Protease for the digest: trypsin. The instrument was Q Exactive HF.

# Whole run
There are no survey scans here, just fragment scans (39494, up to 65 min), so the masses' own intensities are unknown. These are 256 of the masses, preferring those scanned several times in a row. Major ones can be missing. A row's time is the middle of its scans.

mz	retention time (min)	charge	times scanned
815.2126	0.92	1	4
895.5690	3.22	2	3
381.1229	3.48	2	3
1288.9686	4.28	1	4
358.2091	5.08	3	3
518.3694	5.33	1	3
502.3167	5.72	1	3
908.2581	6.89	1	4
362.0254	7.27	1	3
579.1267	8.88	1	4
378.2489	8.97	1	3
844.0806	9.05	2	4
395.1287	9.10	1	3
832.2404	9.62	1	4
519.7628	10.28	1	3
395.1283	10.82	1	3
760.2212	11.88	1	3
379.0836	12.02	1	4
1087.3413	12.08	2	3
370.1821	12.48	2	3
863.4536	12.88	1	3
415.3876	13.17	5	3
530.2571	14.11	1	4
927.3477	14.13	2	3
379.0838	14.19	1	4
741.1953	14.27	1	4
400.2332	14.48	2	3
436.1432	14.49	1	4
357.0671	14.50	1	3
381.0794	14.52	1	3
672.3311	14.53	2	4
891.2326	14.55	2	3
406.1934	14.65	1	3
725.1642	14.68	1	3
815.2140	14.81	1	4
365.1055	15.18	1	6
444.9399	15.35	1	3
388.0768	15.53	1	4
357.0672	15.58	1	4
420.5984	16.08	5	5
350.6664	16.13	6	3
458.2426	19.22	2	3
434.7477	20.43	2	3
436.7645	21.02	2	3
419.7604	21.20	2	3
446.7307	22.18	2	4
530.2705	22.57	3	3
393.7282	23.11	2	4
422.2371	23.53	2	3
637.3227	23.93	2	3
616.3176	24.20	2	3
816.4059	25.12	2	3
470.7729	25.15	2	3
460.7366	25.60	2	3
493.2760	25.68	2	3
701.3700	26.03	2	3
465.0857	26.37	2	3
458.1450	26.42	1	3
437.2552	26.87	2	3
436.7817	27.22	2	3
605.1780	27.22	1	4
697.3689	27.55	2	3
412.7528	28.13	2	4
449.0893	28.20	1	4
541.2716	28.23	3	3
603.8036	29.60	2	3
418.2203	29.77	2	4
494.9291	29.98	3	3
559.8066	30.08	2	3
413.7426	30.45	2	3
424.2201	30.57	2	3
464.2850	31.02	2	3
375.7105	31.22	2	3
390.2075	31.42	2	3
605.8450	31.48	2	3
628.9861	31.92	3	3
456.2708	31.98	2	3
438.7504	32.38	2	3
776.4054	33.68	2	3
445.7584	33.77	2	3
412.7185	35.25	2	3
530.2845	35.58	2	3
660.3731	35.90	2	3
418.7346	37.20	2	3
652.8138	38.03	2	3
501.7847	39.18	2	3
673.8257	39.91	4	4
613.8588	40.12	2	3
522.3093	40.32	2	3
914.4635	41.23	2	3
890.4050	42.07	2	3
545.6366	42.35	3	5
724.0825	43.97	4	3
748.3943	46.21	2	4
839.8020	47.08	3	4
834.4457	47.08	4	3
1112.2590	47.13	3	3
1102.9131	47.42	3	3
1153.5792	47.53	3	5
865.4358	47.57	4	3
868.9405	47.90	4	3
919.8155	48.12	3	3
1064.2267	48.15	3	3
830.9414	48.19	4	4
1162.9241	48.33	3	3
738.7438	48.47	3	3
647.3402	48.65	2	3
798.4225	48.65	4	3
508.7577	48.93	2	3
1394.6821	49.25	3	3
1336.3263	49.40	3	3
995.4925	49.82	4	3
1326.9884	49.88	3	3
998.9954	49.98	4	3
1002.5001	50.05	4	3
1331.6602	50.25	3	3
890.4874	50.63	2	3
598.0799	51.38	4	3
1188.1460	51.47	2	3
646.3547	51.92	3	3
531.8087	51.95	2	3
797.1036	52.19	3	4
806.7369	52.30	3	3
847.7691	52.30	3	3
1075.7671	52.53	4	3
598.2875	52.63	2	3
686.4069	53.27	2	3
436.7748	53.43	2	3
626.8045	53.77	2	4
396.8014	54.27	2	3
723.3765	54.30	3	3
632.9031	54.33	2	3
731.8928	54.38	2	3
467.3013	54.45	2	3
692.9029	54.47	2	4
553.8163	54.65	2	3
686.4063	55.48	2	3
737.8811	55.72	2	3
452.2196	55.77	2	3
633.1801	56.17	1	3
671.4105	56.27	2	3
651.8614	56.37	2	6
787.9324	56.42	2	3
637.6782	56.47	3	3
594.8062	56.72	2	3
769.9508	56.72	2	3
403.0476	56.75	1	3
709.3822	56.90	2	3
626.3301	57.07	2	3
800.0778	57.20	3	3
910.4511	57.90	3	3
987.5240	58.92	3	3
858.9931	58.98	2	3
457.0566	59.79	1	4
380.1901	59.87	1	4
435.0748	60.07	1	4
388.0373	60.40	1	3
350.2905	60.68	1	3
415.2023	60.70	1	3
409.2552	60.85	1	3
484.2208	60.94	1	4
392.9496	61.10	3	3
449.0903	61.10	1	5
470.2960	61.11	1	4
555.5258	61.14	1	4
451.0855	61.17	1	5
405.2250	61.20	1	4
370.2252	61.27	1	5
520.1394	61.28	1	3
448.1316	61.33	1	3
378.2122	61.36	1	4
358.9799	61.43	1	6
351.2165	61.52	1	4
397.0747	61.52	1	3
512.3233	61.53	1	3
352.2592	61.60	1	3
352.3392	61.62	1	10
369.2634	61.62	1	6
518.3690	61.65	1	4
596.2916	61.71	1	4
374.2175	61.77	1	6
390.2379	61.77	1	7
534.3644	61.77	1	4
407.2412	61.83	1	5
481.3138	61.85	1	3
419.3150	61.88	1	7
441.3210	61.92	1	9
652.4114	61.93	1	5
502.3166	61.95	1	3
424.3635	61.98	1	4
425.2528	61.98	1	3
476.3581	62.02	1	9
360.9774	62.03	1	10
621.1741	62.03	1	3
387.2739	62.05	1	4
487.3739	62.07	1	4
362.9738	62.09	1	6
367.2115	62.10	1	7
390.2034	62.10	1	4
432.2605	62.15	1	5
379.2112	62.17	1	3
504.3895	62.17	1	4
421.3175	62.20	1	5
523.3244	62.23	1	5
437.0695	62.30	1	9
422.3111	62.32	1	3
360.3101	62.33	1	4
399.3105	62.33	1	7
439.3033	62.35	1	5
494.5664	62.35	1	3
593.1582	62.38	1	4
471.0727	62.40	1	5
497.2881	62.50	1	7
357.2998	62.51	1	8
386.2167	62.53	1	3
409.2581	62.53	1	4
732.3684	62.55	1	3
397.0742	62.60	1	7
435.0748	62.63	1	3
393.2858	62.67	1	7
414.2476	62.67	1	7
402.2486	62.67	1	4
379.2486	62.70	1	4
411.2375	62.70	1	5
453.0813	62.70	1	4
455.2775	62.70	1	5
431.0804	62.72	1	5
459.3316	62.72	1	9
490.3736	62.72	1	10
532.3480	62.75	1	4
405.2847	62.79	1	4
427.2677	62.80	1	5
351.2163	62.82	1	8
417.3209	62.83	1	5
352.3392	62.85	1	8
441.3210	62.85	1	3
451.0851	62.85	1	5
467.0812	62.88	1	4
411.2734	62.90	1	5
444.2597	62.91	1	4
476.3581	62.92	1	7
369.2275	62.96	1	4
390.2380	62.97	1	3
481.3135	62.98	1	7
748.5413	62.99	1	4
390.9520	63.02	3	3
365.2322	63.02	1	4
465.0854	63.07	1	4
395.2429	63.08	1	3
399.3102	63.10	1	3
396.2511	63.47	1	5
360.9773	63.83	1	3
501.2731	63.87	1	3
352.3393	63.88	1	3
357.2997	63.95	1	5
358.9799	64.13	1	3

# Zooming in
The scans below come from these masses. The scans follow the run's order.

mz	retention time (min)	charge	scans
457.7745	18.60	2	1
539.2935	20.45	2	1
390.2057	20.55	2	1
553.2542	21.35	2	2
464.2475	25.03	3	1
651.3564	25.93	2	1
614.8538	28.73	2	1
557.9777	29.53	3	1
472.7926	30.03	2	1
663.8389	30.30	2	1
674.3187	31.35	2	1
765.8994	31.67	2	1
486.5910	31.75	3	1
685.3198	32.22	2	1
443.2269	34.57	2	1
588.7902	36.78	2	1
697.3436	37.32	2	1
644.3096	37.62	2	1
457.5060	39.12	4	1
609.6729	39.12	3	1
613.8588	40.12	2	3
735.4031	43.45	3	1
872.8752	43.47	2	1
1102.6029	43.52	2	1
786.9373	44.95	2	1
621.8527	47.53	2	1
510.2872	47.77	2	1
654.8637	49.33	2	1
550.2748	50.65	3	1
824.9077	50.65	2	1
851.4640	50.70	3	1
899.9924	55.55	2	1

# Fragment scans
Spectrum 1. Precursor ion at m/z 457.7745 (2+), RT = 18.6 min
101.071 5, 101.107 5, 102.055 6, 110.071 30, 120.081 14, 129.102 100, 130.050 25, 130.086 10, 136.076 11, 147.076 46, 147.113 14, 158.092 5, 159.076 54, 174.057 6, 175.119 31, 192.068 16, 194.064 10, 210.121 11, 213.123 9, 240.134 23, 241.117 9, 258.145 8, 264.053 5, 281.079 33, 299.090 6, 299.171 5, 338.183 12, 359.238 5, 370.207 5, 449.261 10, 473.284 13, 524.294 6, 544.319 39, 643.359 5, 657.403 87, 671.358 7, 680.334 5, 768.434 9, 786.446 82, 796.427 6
Match: KELANAIR
P(correct): 0.99
Peaks accounted for: 175.12 [y1], 359.24 [y3], 473.28 [y4], 544.32 [y5], 657.40 [y6], 786.45 [y7], 258.15 [b2], 158.09 [y1-NH3], 768.43 [y7-H2O], 240.13 [b2-H2O], 241.12 [b2-NH3], 213.12 [b4-NH3(2+)], 101.11 [a1], 449.26 [precursor-NH3(2+)], 299.17 [LAN internal], 370.21 [LANA internal], 102.06 [E immonium]

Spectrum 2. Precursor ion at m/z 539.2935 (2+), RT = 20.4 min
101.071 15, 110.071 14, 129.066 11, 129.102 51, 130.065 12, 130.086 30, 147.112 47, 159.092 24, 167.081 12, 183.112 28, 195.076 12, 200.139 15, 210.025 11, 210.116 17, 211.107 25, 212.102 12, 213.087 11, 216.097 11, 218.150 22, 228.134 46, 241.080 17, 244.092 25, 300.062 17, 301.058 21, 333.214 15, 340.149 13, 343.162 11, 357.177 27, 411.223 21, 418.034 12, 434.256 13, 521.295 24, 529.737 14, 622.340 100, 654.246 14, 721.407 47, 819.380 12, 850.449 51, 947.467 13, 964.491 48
Match: INEVTSTSVK
P(correct): 0.99
Peaks accounted for: 147.11 [y1], 333.21 [y3], 434.26 [y4], 521.30 [y5], 622.34 [y6], 721.41 [y7], 850.45 [y8], 964.49 [y9], 228.13 [b2], 357.18 [b3], 129.10 [y1-H2O], 130.09 [y1-NH3], 947.47 [y9-NH3], 211.11 [b2-NH3], 340.15 [b3-NH3], 200.14 [a2], 216.10 [NE-CO internal], 244.09 [NE internal], 343.16 [NEV internal]

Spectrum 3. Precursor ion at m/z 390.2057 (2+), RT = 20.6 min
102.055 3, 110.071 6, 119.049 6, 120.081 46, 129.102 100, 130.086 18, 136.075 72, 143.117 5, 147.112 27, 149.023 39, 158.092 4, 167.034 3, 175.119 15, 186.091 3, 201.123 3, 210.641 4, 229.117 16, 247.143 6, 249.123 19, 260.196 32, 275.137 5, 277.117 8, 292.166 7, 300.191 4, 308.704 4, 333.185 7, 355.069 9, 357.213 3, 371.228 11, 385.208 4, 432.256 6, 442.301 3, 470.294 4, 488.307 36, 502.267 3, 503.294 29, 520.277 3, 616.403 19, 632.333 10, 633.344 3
Match: FEAVASR
P(correct): 0.99
Peaks accounted for: 175.12 [y1], 333.19 [y3], 432.26 [y4], 503.29 [y5], 632.33 [y6], 277.12 [b2], 158.09 [y1-NH3], 249.12 [a2], 102.06 [E immonium], 120.08 [F immonium]

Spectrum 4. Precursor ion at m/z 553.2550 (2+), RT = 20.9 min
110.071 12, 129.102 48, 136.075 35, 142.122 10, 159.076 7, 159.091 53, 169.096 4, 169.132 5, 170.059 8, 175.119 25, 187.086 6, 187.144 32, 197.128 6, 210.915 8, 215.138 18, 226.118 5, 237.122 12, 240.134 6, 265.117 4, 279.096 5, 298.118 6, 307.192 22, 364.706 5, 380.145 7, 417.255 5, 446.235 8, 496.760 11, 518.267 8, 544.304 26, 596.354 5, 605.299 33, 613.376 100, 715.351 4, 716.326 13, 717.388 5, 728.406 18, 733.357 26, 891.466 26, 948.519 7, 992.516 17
Match: DAWQSSQQR
P(correct): 0.99
Peaks accounted for: 175.12 [y1], 518.27 [y4], 605.30 [y5], 733.36 [y6], 715.35 [y6-H2O], 716.33 [y6-NH3], 159.08 [a2], 159.09 [W immonium]
Likely co-fragmented peptide: ITYDPVNKR, 2+, precursor 553.30. Ions: 215.14 [b2], 417.26 [y3], 613.38 [y5], 728.41 [y6], 891.47 [y7], 992.52 [y8]

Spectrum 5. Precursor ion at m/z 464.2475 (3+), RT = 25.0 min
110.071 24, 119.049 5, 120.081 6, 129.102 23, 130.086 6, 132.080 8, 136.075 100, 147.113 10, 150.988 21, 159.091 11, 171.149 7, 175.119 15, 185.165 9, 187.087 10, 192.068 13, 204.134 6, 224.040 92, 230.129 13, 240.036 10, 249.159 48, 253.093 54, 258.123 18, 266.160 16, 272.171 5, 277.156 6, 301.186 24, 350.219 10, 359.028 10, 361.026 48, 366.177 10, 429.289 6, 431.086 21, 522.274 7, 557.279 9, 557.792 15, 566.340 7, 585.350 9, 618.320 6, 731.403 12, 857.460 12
Match: none found

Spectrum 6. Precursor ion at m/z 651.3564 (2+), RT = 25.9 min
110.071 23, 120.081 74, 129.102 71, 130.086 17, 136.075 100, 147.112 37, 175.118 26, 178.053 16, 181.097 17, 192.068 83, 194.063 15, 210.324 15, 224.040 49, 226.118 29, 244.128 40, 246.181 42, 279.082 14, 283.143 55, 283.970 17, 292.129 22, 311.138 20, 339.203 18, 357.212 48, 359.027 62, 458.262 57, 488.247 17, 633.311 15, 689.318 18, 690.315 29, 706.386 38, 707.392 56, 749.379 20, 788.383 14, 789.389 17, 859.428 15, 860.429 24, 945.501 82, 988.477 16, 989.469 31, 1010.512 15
Match: KDIPVYQPDVK
P(correct): 0.99
Peaks accounted for: 147.11 [y1], 246.18 [y2], 458.26 [y4], 749.38 [y6], 945.50 [y8], 244.13 [b2], 357.21 [b3], 129.10 [y1-H2O], 130.09 [y1-NH3], 226.12 [b2-H2O], 339.20 [b3-H2O], 488.25 [PVYQ internal], 136.08 [Y immonium]

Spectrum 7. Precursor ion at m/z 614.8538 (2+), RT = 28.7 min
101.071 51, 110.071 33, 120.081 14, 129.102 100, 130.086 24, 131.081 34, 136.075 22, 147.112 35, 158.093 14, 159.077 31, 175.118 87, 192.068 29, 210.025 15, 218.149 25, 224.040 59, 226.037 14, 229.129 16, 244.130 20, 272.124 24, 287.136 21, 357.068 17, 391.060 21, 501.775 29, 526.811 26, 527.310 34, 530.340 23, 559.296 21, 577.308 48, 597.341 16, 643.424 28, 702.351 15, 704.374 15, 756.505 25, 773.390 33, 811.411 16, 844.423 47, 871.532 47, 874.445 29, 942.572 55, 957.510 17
Match: SAQADLINLKR
P(correct): 0.99
Peaks accounted for: 175.12 [y1], 530.34 [y4], 643.42 [y5], 756.51 [y6], 871.53 [y7], 942.57 [y8], 159.08 [b2], 287.14 [b3], 158.09 [y1-NH3], 526.81 [y9-H2O(2+)], 527.31 [y9-NH3(2+)], 131.08 [a2], 101.07 [Q immonium]

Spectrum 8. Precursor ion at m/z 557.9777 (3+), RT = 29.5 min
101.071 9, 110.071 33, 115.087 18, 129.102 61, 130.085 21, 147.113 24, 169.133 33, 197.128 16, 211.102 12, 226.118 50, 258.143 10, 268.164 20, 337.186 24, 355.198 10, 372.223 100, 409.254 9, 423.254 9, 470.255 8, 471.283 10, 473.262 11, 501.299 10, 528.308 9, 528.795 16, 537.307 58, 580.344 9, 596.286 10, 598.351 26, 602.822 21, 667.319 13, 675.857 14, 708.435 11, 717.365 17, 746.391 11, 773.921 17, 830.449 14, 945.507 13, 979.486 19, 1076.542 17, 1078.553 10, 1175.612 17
Match: no peptide assigned

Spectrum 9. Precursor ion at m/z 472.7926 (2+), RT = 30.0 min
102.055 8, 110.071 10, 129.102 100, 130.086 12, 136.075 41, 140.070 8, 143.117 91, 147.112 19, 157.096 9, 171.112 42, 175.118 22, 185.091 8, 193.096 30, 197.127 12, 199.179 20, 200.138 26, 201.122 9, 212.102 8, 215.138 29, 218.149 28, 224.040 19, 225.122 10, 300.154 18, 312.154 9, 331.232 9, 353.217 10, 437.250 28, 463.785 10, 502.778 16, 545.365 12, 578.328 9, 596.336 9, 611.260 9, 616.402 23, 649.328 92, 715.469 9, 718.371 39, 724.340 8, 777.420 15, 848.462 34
Match: QTVATLIAK
P(correct): 0.99
Peaks accounted for: 147.11 [y1], 218.15 [y2], 331.23 [y3], 545.37 [y5], 616.40 [y6], 715.47 [y7], 129.10 [y1-H2O], 130.09 [y1-NH3], 200.14 [y2-H2O], 201.12 [y2-NH3], 212.10 [b2-H2O], 312.15 [b3-NH3], 596.34 [b6-H2O], 463.79 [precursor-H2O(2+)]

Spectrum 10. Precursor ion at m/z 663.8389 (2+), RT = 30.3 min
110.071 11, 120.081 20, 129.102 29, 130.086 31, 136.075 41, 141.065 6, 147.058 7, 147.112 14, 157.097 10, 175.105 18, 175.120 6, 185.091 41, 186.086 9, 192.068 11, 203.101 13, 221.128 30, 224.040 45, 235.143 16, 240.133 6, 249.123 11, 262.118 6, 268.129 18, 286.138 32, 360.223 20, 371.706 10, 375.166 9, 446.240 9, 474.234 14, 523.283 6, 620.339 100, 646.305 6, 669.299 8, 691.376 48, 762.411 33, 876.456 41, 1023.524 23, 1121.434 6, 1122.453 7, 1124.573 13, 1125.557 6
Match: TTTFNAAPYGGVK
P(correct): 0.99
Peaks accounted for: 147.11 [y1], 360.22 [y4], 523.28 [y5], 620.34 [y6], 691.38 [y7], 762.41 [y8], 876.46 [y9], 1023.52 [y10], 1124.57 [y11], 203.10 [b2], 129.10 [y1-H2O], 130.09 [y1-NH3], 185.09 [b2-H2O], 286.14 [b3-H2O], 175.11 [a2], 157.10 [GV internal], 186.09 [NA internal], 221.13 [TF-CO internal], 240.13 [AAP internal], 249.12 [TF internal], 262.12 [FN internal], 375.17 [PYGG internal], 474.23 [PYGGV internal], 120.08 [F immonium], 136.08 [Y immonium]

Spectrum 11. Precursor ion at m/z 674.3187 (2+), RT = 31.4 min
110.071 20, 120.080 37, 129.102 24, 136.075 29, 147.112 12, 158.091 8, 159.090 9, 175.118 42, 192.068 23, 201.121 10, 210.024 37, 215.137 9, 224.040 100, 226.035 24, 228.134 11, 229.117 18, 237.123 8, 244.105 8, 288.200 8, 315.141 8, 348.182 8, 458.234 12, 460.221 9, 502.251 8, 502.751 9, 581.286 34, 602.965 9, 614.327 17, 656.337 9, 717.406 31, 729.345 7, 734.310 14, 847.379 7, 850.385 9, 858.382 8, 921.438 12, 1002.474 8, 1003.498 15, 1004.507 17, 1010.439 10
Match: GEFREDLYYR
P(correct): 0.99
Peaks accounted for: 175.12 [y1], 614.33 [y4], 729.35 [y5], 858.38 [y6], 581.29 [y8(2+)], 734.31 [b6], 847.38 [b7], 1010.44 [b8], 158.09 [y1-NH3], 120.08 [F immonium], 136.08 [Y immonium]

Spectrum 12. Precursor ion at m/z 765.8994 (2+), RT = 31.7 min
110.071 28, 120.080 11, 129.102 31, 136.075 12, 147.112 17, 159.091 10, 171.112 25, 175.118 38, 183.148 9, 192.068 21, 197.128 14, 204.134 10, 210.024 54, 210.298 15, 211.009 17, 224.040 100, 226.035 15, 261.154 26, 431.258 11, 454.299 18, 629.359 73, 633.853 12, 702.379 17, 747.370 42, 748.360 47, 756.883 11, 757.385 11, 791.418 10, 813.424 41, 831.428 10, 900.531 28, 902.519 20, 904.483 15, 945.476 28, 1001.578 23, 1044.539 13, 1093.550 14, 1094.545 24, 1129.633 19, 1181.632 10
Match: unidentified

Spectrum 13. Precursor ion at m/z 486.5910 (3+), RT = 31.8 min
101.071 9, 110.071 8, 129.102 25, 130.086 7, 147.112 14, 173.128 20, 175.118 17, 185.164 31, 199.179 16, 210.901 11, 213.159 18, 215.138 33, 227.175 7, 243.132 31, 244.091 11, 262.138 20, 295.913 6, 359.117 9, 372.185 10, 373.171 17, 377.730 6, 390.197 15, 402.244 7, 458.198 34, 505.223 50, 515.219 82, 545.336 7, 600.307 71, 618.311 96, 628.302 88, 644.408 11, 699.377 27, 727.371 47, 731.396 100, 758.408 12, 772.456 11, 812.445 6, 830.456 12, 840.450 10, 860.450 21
Match: RGEDGIVLIDQDK
P(correct): 0.99
Peaks accounted for: 147.11 [y1], 262.14 [y2], 390.20 [y3], 505.22 [y4], 618.31 [y5], 731.40 [y6], 830.46 [y7], 458.20 [b4], 515.22 [b5], 628.30 [b6], 727.37 [b7], 840.45 [b8], 129.10 [y1-H2O], 130.09 [y1-NH3], 372.19 [y3-H2O], 373.17 [y3-NH3], 812.45 [y7-H2O], 600.31 [a6], 699.38 [a7], 185.16 [IV-CO internal], 199.18 [LI-CO internal], 213.16 [IV internal], 227.18 [LI internal], 244.09 [DQ internal], 359.12 [DQD internal], 101.07 [Q immonium]

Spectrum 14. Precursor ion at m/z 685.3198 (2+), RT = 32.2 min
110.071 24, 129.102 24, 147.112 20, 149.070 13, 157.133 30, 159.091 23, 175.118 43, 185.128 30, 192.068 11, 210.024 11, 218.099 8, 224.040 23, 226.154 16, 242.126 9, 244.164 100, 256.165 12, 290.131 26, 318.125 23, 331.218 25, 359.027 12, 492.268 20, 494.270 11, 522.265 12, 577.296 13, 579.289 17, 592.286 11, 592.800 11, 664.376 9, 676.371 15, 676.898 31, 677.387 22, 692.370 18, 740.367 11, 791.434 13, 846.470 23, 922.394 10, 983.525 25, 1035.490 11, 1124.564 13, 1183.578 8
Match: WMISEGYGDRR
P(correct): 0.90
Peaks accounted for: 175.12 [y1], 331.22 [y2], 592.29 [y10(2+)], 318.13 [b2], 922.39 [y8-NH3], 1035.49 [y9-NH3], 290.13 [a2], 159.09 [W immonium]
Likely co-fragmented peptide: ALAEHGIVFGEPK, 2+, precursor 684.37. Ions: 147.11 [y1], 185.13 [b2], 244.16 [y2], 256.17 [b3], 522.27 [b5], 577.30 [y5], 579.29 [b6], 676.37 [y6], 692.37 [b7], 846.47 [y8], 983.53 [y9]

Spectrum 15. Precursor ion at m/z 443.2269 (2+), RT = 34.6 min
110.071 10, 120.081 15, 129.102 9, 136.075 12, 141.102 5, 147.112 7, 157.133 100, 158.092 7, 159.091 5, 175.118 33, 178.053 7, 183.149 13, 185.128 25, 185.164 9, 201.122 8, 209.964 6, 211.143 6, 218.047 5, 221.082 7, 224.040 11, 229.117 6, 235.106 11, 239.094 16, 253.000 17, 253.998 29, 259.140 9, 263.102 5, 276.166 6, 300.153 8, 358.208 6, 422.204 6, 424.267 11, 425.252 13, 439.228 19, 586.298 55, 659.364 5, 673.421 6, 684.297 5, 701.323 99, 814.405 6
Match: ALDFYTR
P(correct): 0.99
Peaks accounted for: 175.12 [y1], 276.17 [y2], 439.23 [y3], 586.30 [y4], 701.32 [y5], 814.41 [y6], 185.13 [b2], 300.15 [b3], 158.09 [y1-NH3], 259.14 [y2-NH3], 422.20 [y3-NH3], 684.30 [y5-NH3], 157.13 [a2], 201.12 [LD-CO internal], 229.12 [LD internal], 235.11 [DF-CO internal], 263.10 [DF internal], 120.08 [F immonium], 136.08 [Y immonium]

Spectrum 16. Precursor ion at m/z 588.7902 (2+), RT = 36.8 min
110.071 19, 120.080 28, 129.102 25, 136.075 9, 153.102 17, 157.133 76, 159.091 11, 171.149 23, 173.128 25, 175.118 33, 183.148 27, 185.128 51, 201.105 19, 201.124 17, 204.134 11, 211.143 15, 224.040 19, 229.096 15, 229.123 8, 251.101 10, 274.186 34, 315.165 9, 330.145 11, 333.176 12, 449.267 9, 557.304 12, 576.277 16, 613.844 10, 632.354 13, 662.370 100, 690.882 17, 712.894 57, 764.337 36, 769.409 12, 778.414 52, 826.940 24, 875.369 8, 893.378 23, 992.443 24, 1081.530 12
Match: AIVEGMGWEGK
P(correct): 0.99
Peaks accounted for: 204.13 [y2], 333.18 [y3], 576.28 [y5], 764.34 [y7], 893.38 [y8], 992.44 [y9], 185.13 [b2], 129.10 [y1-H2O], 315.17 [y3-H2O], 875.37 [y8-H2O], 157.13 [a2], 159.09 [W immonium]

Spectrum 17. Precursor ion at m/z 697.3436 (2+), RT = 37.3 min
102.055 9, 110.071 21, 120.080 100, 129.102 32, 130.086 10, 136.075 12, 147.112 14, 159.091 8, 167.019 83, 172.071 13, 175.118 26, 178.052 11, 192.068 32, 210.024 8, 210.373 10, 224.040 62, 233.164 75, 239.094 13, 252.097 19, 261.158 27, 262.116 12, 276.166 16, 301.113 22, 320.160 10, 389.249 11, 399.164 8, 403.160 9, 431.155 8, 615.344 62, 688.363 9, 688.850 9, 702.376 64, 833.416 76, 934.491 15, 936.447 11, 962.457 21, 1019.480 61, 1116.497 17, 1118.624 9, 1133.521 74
Match: LFNGEMSPEITR
P(correct): 0.99
Peaks accounted for: 175.12 [y1], 276.17 [y2], 389.25 [y3], 615.34 [y5], 702.38 [y6], 833.42 [y7], 962.46 [y8], 1019.48 [y9], 1133.52 [y10], 261.16 [b2], 1116.50 [y10-NH3], 233.16 [a2], 172.07 [NG internal], 262.12 [FN internal], 301.11 [NGE internal], 102.06 [E immonium], 120.08 [F immonium]

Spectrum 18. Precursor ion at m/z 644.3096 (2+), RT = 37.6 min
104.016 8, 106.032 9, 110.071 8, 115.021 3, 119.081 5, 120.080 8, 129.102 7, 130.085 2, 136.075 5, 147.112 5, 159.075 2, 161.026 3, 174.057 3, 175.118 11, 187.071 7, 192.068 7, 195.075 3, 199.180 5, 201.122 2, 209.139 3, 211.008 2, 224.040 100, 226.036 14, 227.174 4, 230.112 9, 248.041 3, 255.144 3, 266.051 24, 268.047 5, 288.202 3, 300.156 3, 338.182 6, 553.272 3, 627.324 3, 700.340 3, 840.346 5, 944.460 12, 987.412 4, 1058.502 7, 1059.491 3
Match: TQNPFFYQSR
P(correct): 0.99
Peaks accounted for: 175.12 [y1], 553.27 [y4], 700.34 [y5], 944.46 [y7], 1058.50 [y8], 230.11 [b2], 120.08 [F immonium], 136.08 [Y immonium]

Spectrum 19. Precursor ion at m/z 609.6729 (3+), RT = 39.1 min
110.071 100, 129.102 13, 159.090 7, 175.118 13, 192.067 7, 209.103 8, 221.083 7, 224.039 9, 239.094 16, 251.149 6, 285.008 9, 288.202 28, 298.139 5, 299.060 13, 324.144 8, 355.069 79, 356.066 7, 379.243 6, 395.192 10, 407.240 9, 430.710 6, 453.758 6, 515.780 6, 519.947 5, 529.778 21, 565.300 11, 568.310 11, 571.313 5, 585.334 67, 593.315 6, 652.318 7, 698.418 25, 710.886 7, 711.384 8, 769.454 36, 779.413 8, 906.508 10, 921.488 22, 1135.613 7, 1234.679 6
Match: GVIHWVSAAHALPAEIR
P(correct): 0.99
Peaks accounted for: 175.12 [y1], 288.20 [y2], 585.33 [y5], 698.42 [y6], 769.45 [y7], 906.51 [y8], 453.76 [y8(2+)], 1135.61 [y11], 568.31 [y11(2+)], 1234.68 [y12], 710.89 [y13(2+)], 519.95 [y14(3+)], 407.24 [b4], 593.32 [b5], 779.41 [b7], 921.49 [b9], 529.78 [b10(2+)], 565.30 [b11(2+)], 129.10 [a2], 379.24 [a4], 209.10 [AH internal], 251.15 [IH internal], 298.14 [PAE internal], 324.14 [HW internal], 110.07 [H immonium], 159.09 [W immonium], 711.38 [y13(2+) M+1]

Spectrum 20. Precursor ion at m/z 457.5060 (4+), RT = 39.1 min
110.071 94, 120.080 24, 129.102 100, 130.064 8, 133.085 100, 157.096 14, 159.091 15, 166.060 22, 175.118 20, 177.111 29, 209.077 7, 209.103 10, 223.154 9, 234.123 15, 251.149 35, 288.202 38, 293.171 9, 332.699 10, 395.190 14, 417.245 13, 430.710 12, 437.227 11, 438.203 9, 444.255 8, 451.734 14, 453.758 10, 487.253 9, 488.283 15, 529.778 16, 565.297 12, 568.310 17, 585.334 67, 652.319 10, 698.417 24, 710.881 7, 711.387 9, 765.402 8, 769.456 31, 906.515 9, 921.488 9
Same neutral mass as scan 19, in a different charge state and at about the same time. Recurring here: scan 19's y2, y5, y6, y7, y8, y8(2+), y11(2+) and y13(2+).
Match: GVIHWVSAAHALPAEIR
P(correct): 0.99
Peaks accounted for: 175.12 [y1], 288.20 [y2], 417.25 [y3], 488.28 [y4], 585.33 [y5], 293.17 [y5(2+)], 698.42 [y6], 769.46 [y7], 906.52 [y8], 453.76 [y8(2+)], 568.31 [y11(2+)], 710.88 [y13(2+)], 157.10 [b2], 921.49 [b9], 529.78 [b10(2+)], 565.30 [b11(2+)], 129.10 [a2], 209.10 [AH internal], 223.15 [IH-CO internal], 251.15 [IH internal], 437.23 [IHW internal], 110.07 [H immonium], 159.09 [W immonium], 711.39 [y13(2+) M+1]

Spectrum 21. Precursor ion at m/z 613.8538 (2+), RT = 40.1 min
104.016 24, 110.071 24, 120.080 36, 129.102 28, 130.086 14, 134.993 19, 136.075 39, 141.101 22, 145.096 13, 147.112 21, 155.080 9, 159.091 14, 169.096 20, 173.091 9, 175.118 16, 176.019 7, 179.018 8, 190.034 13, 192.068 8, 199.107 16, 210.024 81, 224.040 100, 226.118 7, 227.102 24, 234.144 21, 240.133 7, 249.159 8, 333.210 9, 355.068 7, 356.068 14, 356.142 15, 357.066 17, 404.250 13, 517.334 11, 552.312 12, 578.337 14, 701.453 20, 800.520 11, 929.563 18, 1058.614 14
Match: APEEVALLAVSK
P(correct): 0.99
Peaks accounted for: 147.11 [y1], 234.14 [y2], 333.21 [y3], 404.25 [y4], 517.33 [y5], 701.45 [y7], 800.52 [y8], 929.56 [y9], 1058.61 [y10], 578.34 [y11(2+)], 169.10 [b2], 129.10 [y1-H2O], 130.09 [y1-NH3], 141.10 [a2], 356.14 [PEE internal]

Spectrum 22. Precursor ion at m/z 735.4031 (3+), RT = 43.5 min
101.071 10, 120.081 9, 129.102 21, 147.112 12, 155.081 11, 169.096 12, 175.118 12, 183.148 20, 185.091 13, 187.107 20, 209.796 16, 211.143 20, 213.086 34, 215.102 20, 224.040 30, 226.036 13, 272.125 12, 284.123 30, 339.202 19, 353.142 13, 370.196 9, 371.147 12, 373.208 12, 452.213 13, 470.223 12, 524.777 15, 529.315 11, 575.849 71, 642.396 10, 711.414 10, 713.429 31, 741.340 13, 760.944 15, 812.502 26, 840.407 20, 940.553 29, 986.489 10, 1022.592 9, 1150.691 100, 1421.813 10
Match: VDPDASVVDGVPIQVALRPEK
P(correct): 0.99
Peaks accounted for: 147.11 [y1], 373.21 [y3], 187.11 [y3(2+)], 529.32 [y4], 642.40 [y5], 713.43 [y6], 812.50 [y7], 940.55 [y8], 1150.69 [y10], 575.85 [y10(2+)], 1421.81 [y13], 711.41 [y13(2+)], 760.94 [y14(2+)], 215.10 [b2], 129.10 [y1-H2O], 183.15 [PI-CO internal], 185.09 [DP-CO internal], 211.14 [PI internal], 213.09 [DP internal], 272.13 [VDG internal], 284.12 [PDA internal], 339.20 [PIQ internal], 470.22 [PDASV internal], 101.07 [Q immonium]

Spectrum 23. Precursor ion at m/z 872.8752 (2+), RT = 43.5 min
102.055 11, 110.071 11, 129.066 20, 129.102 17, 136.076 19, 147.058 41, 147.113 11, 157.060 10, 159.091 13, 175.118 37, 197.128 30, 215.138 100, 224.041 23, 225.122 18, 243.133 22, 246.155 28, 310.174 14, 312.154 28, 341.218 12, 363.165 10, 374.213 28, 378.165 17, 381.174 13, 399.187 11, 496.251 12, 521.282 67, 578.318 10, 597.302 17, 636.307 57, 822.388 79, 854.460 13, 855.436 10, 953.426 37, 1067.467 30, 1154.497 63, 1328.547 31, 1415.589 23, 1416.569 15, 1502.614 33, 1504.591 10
Match: EISSC[+71.0371]SNMWDFQAR
P(correct): 0.90
Peaks accounted for: 175.12 [y1], 246.16 [y2], 374.21 [y3], 521.28 [y4], 636.31 [y5], 822.39 [y6], 953.43 [y7], 1067.47 [y8], 1154.50 [y9], 1328.55 [y10], 1415.59 [y11], 1502.61 [y12], 243.13 [b2], 225.12 [b2-H2O], 312.15 [b3-H2O], 399.19 [b4-H2O], 102.06 [a1], 215.14 [a2], 159.09 [W immonium]

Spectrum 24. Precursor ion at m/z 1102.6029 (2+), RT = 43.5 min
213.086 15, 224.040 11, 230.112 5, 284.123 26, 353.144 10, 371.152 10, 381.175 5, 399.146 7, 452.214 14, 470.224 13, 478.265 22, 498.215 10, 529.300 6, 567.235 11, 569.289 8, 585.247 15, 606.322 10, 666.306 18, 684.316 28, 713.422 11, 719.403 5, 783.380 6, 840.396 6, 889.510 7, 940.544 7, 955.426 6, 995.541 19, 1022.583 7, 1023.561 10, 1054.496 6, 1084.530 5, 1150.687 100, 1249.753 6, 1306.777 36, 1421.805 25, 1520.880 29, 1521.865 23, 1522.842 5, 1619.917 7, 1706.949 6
The same neutral mass as scan 22, in a different charge state and at about the same time. Shared peaks include that scan's y6, y8, y10 and y13.
Match: VDPDASVVDGVPIQVALRPEK
P(correct): 0.99
Peaks accounted for: 529.30 [y4], 713.42 [y6], 940.54 [y8], 1150.69 [y10], 1249.75 [y11], 1306.78 [y12], 1421.81 [y13], 1520.88 [y14], 1619.92 [y15], 1706.95 [y16], 889.51 [y17(2+)], 995.54 [y19(2+)], 498.22 [b5], 585.25 [b6], 684.32 [b7], 783.38 [b8], 955.43 [b10], 1054.50 [b11], 567.24 [b6-H2O], 666.31 [b7-H2O], 470.22 [a5], 213.09 [DP internal], 284.12 [PDA internal], 371.15 [PDAS internal], 399.15 [DPDA internal], 569.29 [PDASVV internal]

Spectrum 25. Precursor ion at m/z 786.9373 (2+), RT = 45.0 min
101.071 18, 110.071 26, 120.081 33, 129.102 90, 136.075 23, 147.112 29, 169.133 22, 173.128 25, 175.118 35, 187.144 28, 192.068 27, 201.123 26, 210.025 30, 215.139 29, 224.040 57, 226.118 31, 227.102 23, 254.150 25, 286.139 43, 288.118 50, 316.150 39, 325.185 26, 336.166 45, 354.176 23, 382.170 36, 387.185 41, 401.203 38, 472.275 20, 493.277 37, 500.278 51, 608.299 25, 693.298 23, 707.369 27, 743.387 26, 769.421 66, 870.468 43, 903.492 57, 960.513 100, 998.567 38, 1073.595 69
Match: LTGEVLGPVVDAQFK
P(correct): 0.99
Peaks accounted for: 147.11 [y1], 493.28 [y4], 608.30 [y5], 707.37 [y6], 903.49 [y8], 960.51 [y9], 1073.60 [y10], 215.14 [b2], 401.20 [b4], 500.28 [b5], 129.10 [y1-H2O], 254.15 [b3-H2O], 187.14 [a2], 472.28 [a5], 286.14 [GEV internal], 288.12 [TGE internal], 387.19 [TGEV internal], 101.07 [Q immonium], 120.08 [F immonium]

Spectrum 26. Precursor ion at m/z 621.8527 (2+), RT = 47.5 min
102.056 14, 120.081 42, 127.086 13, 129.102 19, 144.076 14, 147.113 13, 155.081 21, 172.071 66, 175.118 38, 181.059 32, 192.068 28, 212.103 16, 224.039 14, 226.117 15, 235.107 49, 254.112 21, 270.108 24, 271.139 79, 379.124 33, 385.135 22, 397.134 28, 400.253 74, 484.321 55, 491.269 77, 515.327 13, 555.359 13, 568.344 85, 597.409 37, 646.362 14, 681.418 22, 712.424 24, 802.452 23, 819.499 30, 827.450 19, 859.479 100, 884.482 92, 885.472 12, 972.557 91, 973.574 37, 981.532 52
Match: NGVIGGVMLGLGR
P(correct): 0.99
Peaks accounted for: 175.12 [y1], 515.33 [y5], 646.36 [y6], 802.45 [y8], 859.48 [y9], 972.56 [y10], 172.07 [b2], 271.14 [b3], 254.11 [b3-NH3], 144.08 [a2]

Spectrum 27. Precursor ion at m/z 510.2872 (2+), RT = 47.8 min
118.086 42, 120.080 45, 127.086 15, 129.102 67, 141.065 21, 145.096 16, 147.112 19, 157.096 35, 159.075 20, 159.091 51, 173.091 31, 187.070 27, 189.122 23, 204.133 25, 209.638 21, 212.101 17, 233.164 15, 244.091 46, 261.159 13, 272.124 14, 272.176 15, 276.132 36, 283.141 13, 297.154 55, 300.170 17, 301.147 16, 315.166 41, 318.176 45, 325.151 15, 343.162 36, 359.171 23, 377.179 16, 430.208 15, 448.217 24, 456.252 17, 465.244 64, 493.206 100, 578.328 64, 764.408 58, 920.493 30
Match: unassigned

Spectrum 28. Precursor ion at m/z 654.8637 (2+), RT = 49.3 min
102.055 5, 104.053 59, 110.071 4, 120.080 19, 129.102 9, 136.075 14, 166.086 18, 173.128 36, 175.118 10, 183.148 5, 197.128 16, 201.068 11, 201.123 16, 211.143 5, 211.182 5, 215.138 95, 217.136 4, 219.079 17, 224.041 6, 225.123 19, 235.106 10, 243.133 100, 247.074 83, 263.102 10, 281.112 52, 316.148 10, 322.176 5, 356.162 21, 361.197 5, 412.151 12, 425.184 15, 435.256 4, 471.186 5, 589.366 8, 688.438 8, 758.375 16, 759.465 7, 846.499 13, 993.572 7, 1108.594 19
Match: TVDFSAVLTTVR
P(correct): 0.99
Peaks accounted for: 175.12 [y1], 589.37 [y5], 688.44 [y6], 759.47 [y7], 846.50 [y8], 993.57 [y9], 1108.59 [y10], 201.12 [b2], 316.15 [b3], 173.13 [a2], 120.08 [F immonium]

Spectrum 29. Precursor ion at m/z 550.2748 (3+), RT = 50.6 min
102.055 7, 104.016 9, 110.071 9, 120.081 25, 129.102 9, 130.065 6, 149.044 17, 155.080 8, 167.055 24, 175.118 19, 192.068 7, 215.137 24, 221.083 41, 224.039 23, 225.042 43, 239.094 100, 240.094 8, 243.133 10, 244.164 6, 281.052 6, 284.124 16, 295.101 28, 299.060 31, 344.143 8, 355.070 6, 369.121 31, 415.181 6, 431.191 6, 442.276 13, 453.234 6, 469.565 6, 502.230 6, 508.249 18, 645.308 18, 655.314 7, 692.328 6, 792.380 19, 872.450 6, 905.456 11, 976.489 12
Match: IEPGEFALFHFGER
P(correct): 0.99
Peaks accounted for: 175.12 [y1], 508.25 [y4], 645.31 [y5], 792.38 [y6], 905.46 [y7], 453.23 [y7(2+)], 976.49 [y8], 655.31 [y11(2+)], 469.57 [y12(3+)], 243.13 [b2], 215.14 [a2], 284.12 [EPG internal], 431.19 [PGEF internal], 502.23 [PGEFA internal], 102.06 [E immonium], 110.07 [H immonium], 120.08 [F immonium]

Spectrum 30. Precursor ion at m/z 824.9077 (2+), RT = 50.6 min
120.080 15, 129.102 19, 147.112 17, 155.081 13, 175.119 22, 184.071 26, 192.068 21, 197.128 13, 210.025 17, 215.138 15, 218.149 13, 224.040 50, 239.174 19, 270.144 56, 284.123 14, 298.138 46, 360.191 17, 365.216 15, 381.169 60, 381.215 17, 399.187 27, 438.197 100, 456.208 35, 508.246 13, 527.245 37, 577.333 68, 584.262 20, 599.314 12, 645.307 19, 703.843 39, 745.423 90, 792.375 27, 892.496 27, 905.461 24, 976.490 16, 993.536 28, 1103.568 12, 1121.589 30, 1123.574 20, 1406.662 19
The same neutral mass as scan 29, at another charge and at about the same time. Recurring here: scan 29's y1, y4, y5, y6, y7 and y8.
Match: IEPGEFALFHFGER
P(correct): 0.99
Peaks accounted for: 175.12 [y1], 508.25 [y4], 645.31 [y5], 792.38 [y6], 905.46 [y7], 976.49 [y8], 1123.57 [y9], 1406.66 [y12], 703.84 [y12(2+)], 215.14 [a2], 120.08 [F immonium]

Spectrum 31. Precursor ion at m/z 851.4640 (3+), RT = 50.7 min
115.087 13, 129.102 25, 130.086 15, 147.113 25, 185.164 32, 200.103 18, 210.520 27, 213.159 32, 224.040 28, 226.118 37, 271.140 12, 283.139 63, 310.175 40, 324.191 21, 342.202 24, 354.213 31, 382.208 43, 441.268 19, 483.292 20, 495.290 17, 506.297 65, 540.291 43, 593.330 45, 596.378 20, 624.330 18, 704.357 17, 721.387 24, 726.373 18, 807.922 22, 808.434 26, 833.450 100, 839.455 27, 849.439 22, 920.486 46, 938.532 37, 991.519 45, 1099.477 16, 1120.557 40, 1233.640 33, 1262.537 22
Match: VIAQALADGVPQGVIEAAQQSPVYK
P(correct): 0.99
Peaks accounted for: 147.11 [y1], 310.18 [y2], 506.30 [y4], 593.33 [y5], 721.39 [y6], 849.44 [y7], 920.49 [y8], 991.52 [y9], 1120.56 [y10], 1233.64 [y11], 807.92 [y15(2+)], 213.16 [b2], 483.29 [b5], 596.38 [b6], 839.46 [b9], 938.53 [b10], 129.10 [y1-H2O], 130.09 [y1-NH3], 704.36 [y6-NH3], 185.16 [a2], 200.10 [AQ internal], 226.12 [PQ internal], 271.14 [AQA internal], 283.14 [PQG internal], 324.19 [VIE-H2O internal], 342.20 [VIE internal], 382.21 [GVPQ internal], 495.29 [PQGVI internal], 624.33 [PQGVIE internal]

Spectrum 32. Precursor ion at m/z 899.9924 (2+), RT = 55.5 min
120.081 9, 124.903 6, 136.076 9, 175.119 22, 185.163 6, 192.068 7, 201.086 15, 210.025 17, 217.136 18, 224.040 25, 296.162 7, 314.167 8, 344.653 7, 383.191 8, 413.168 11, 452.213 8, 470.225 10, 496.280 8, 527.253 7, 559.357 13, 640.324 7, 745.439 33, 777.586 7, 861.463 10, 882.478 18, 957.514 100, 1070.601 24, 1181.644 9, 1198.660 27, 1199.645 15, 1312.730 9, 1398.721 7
Match: EALSSLQLPDGMGLIVR
P(correct): 0.90
Peaks accounted for: 175.12 [y1], 745.44 [y7], 957.51 [y9], 1070.60 [y10], 1198.66 [y11], 201.09 [b2], 314.17 [b3], 296.16 [b3-H2O], 383.19 [b4-H2O], 470.23 [b5-H2O]

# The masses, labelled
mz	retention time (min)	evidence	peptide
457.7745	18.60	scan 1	KELANAIR
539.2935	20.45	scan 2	INEVTSTSVK
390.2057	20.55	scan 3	FEAVASR
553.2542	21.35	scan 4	DAWQSSQQR
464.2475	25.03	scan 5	not assigned
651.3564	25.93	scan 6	KDIPVYQPDVK
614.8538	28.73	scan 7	SAQADLINLKR
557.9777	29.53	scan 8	not assigned
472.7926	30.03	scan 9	QTVATLIAK
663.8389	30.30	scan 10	TTTFNAAPYGGVK
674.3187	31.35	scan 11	GEFREDLYYR
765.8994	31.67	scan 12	not assigned
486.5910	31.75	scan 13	RGEDGIVLIDQDK
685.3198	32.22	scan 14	WMISEGYGDRR
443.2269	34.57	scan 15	ALDFYTR
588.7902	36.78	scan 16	AIVEGMGWEGK
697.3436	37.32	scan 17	LFNGEMSPEITR
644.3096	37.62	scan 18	TQNPFFYQSR
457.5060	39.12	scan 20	GVIHWVSAAHALPAEIR
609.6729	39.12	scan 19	GVIHWVSAAHALPAEIR
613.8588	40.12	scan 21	APEEVALLAVSK
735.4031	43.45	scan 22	VDPDASVVDGVPIQVALRPEK
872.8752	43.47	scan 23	EISSC[+71.0371]SNMWDFQAR
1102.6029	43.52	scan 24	VDPDASVVDGVPIQVALRPEK
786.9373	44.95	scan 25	LTGEVLGPVVDAQFK
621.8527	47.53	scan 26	NGVIGGVMLGLGR
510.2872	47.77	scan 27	not assigned
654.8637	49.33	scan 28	TVDFSAVLTTVR
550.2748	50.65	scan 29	IEPGEFALFHFGER
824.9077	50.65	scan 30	IEPGEFALFHFGER
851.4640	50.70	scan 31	VIAQALADGVPQGVIEAAQQSPVYK
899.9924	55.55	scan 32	EALSSLQLPDGMGLIVR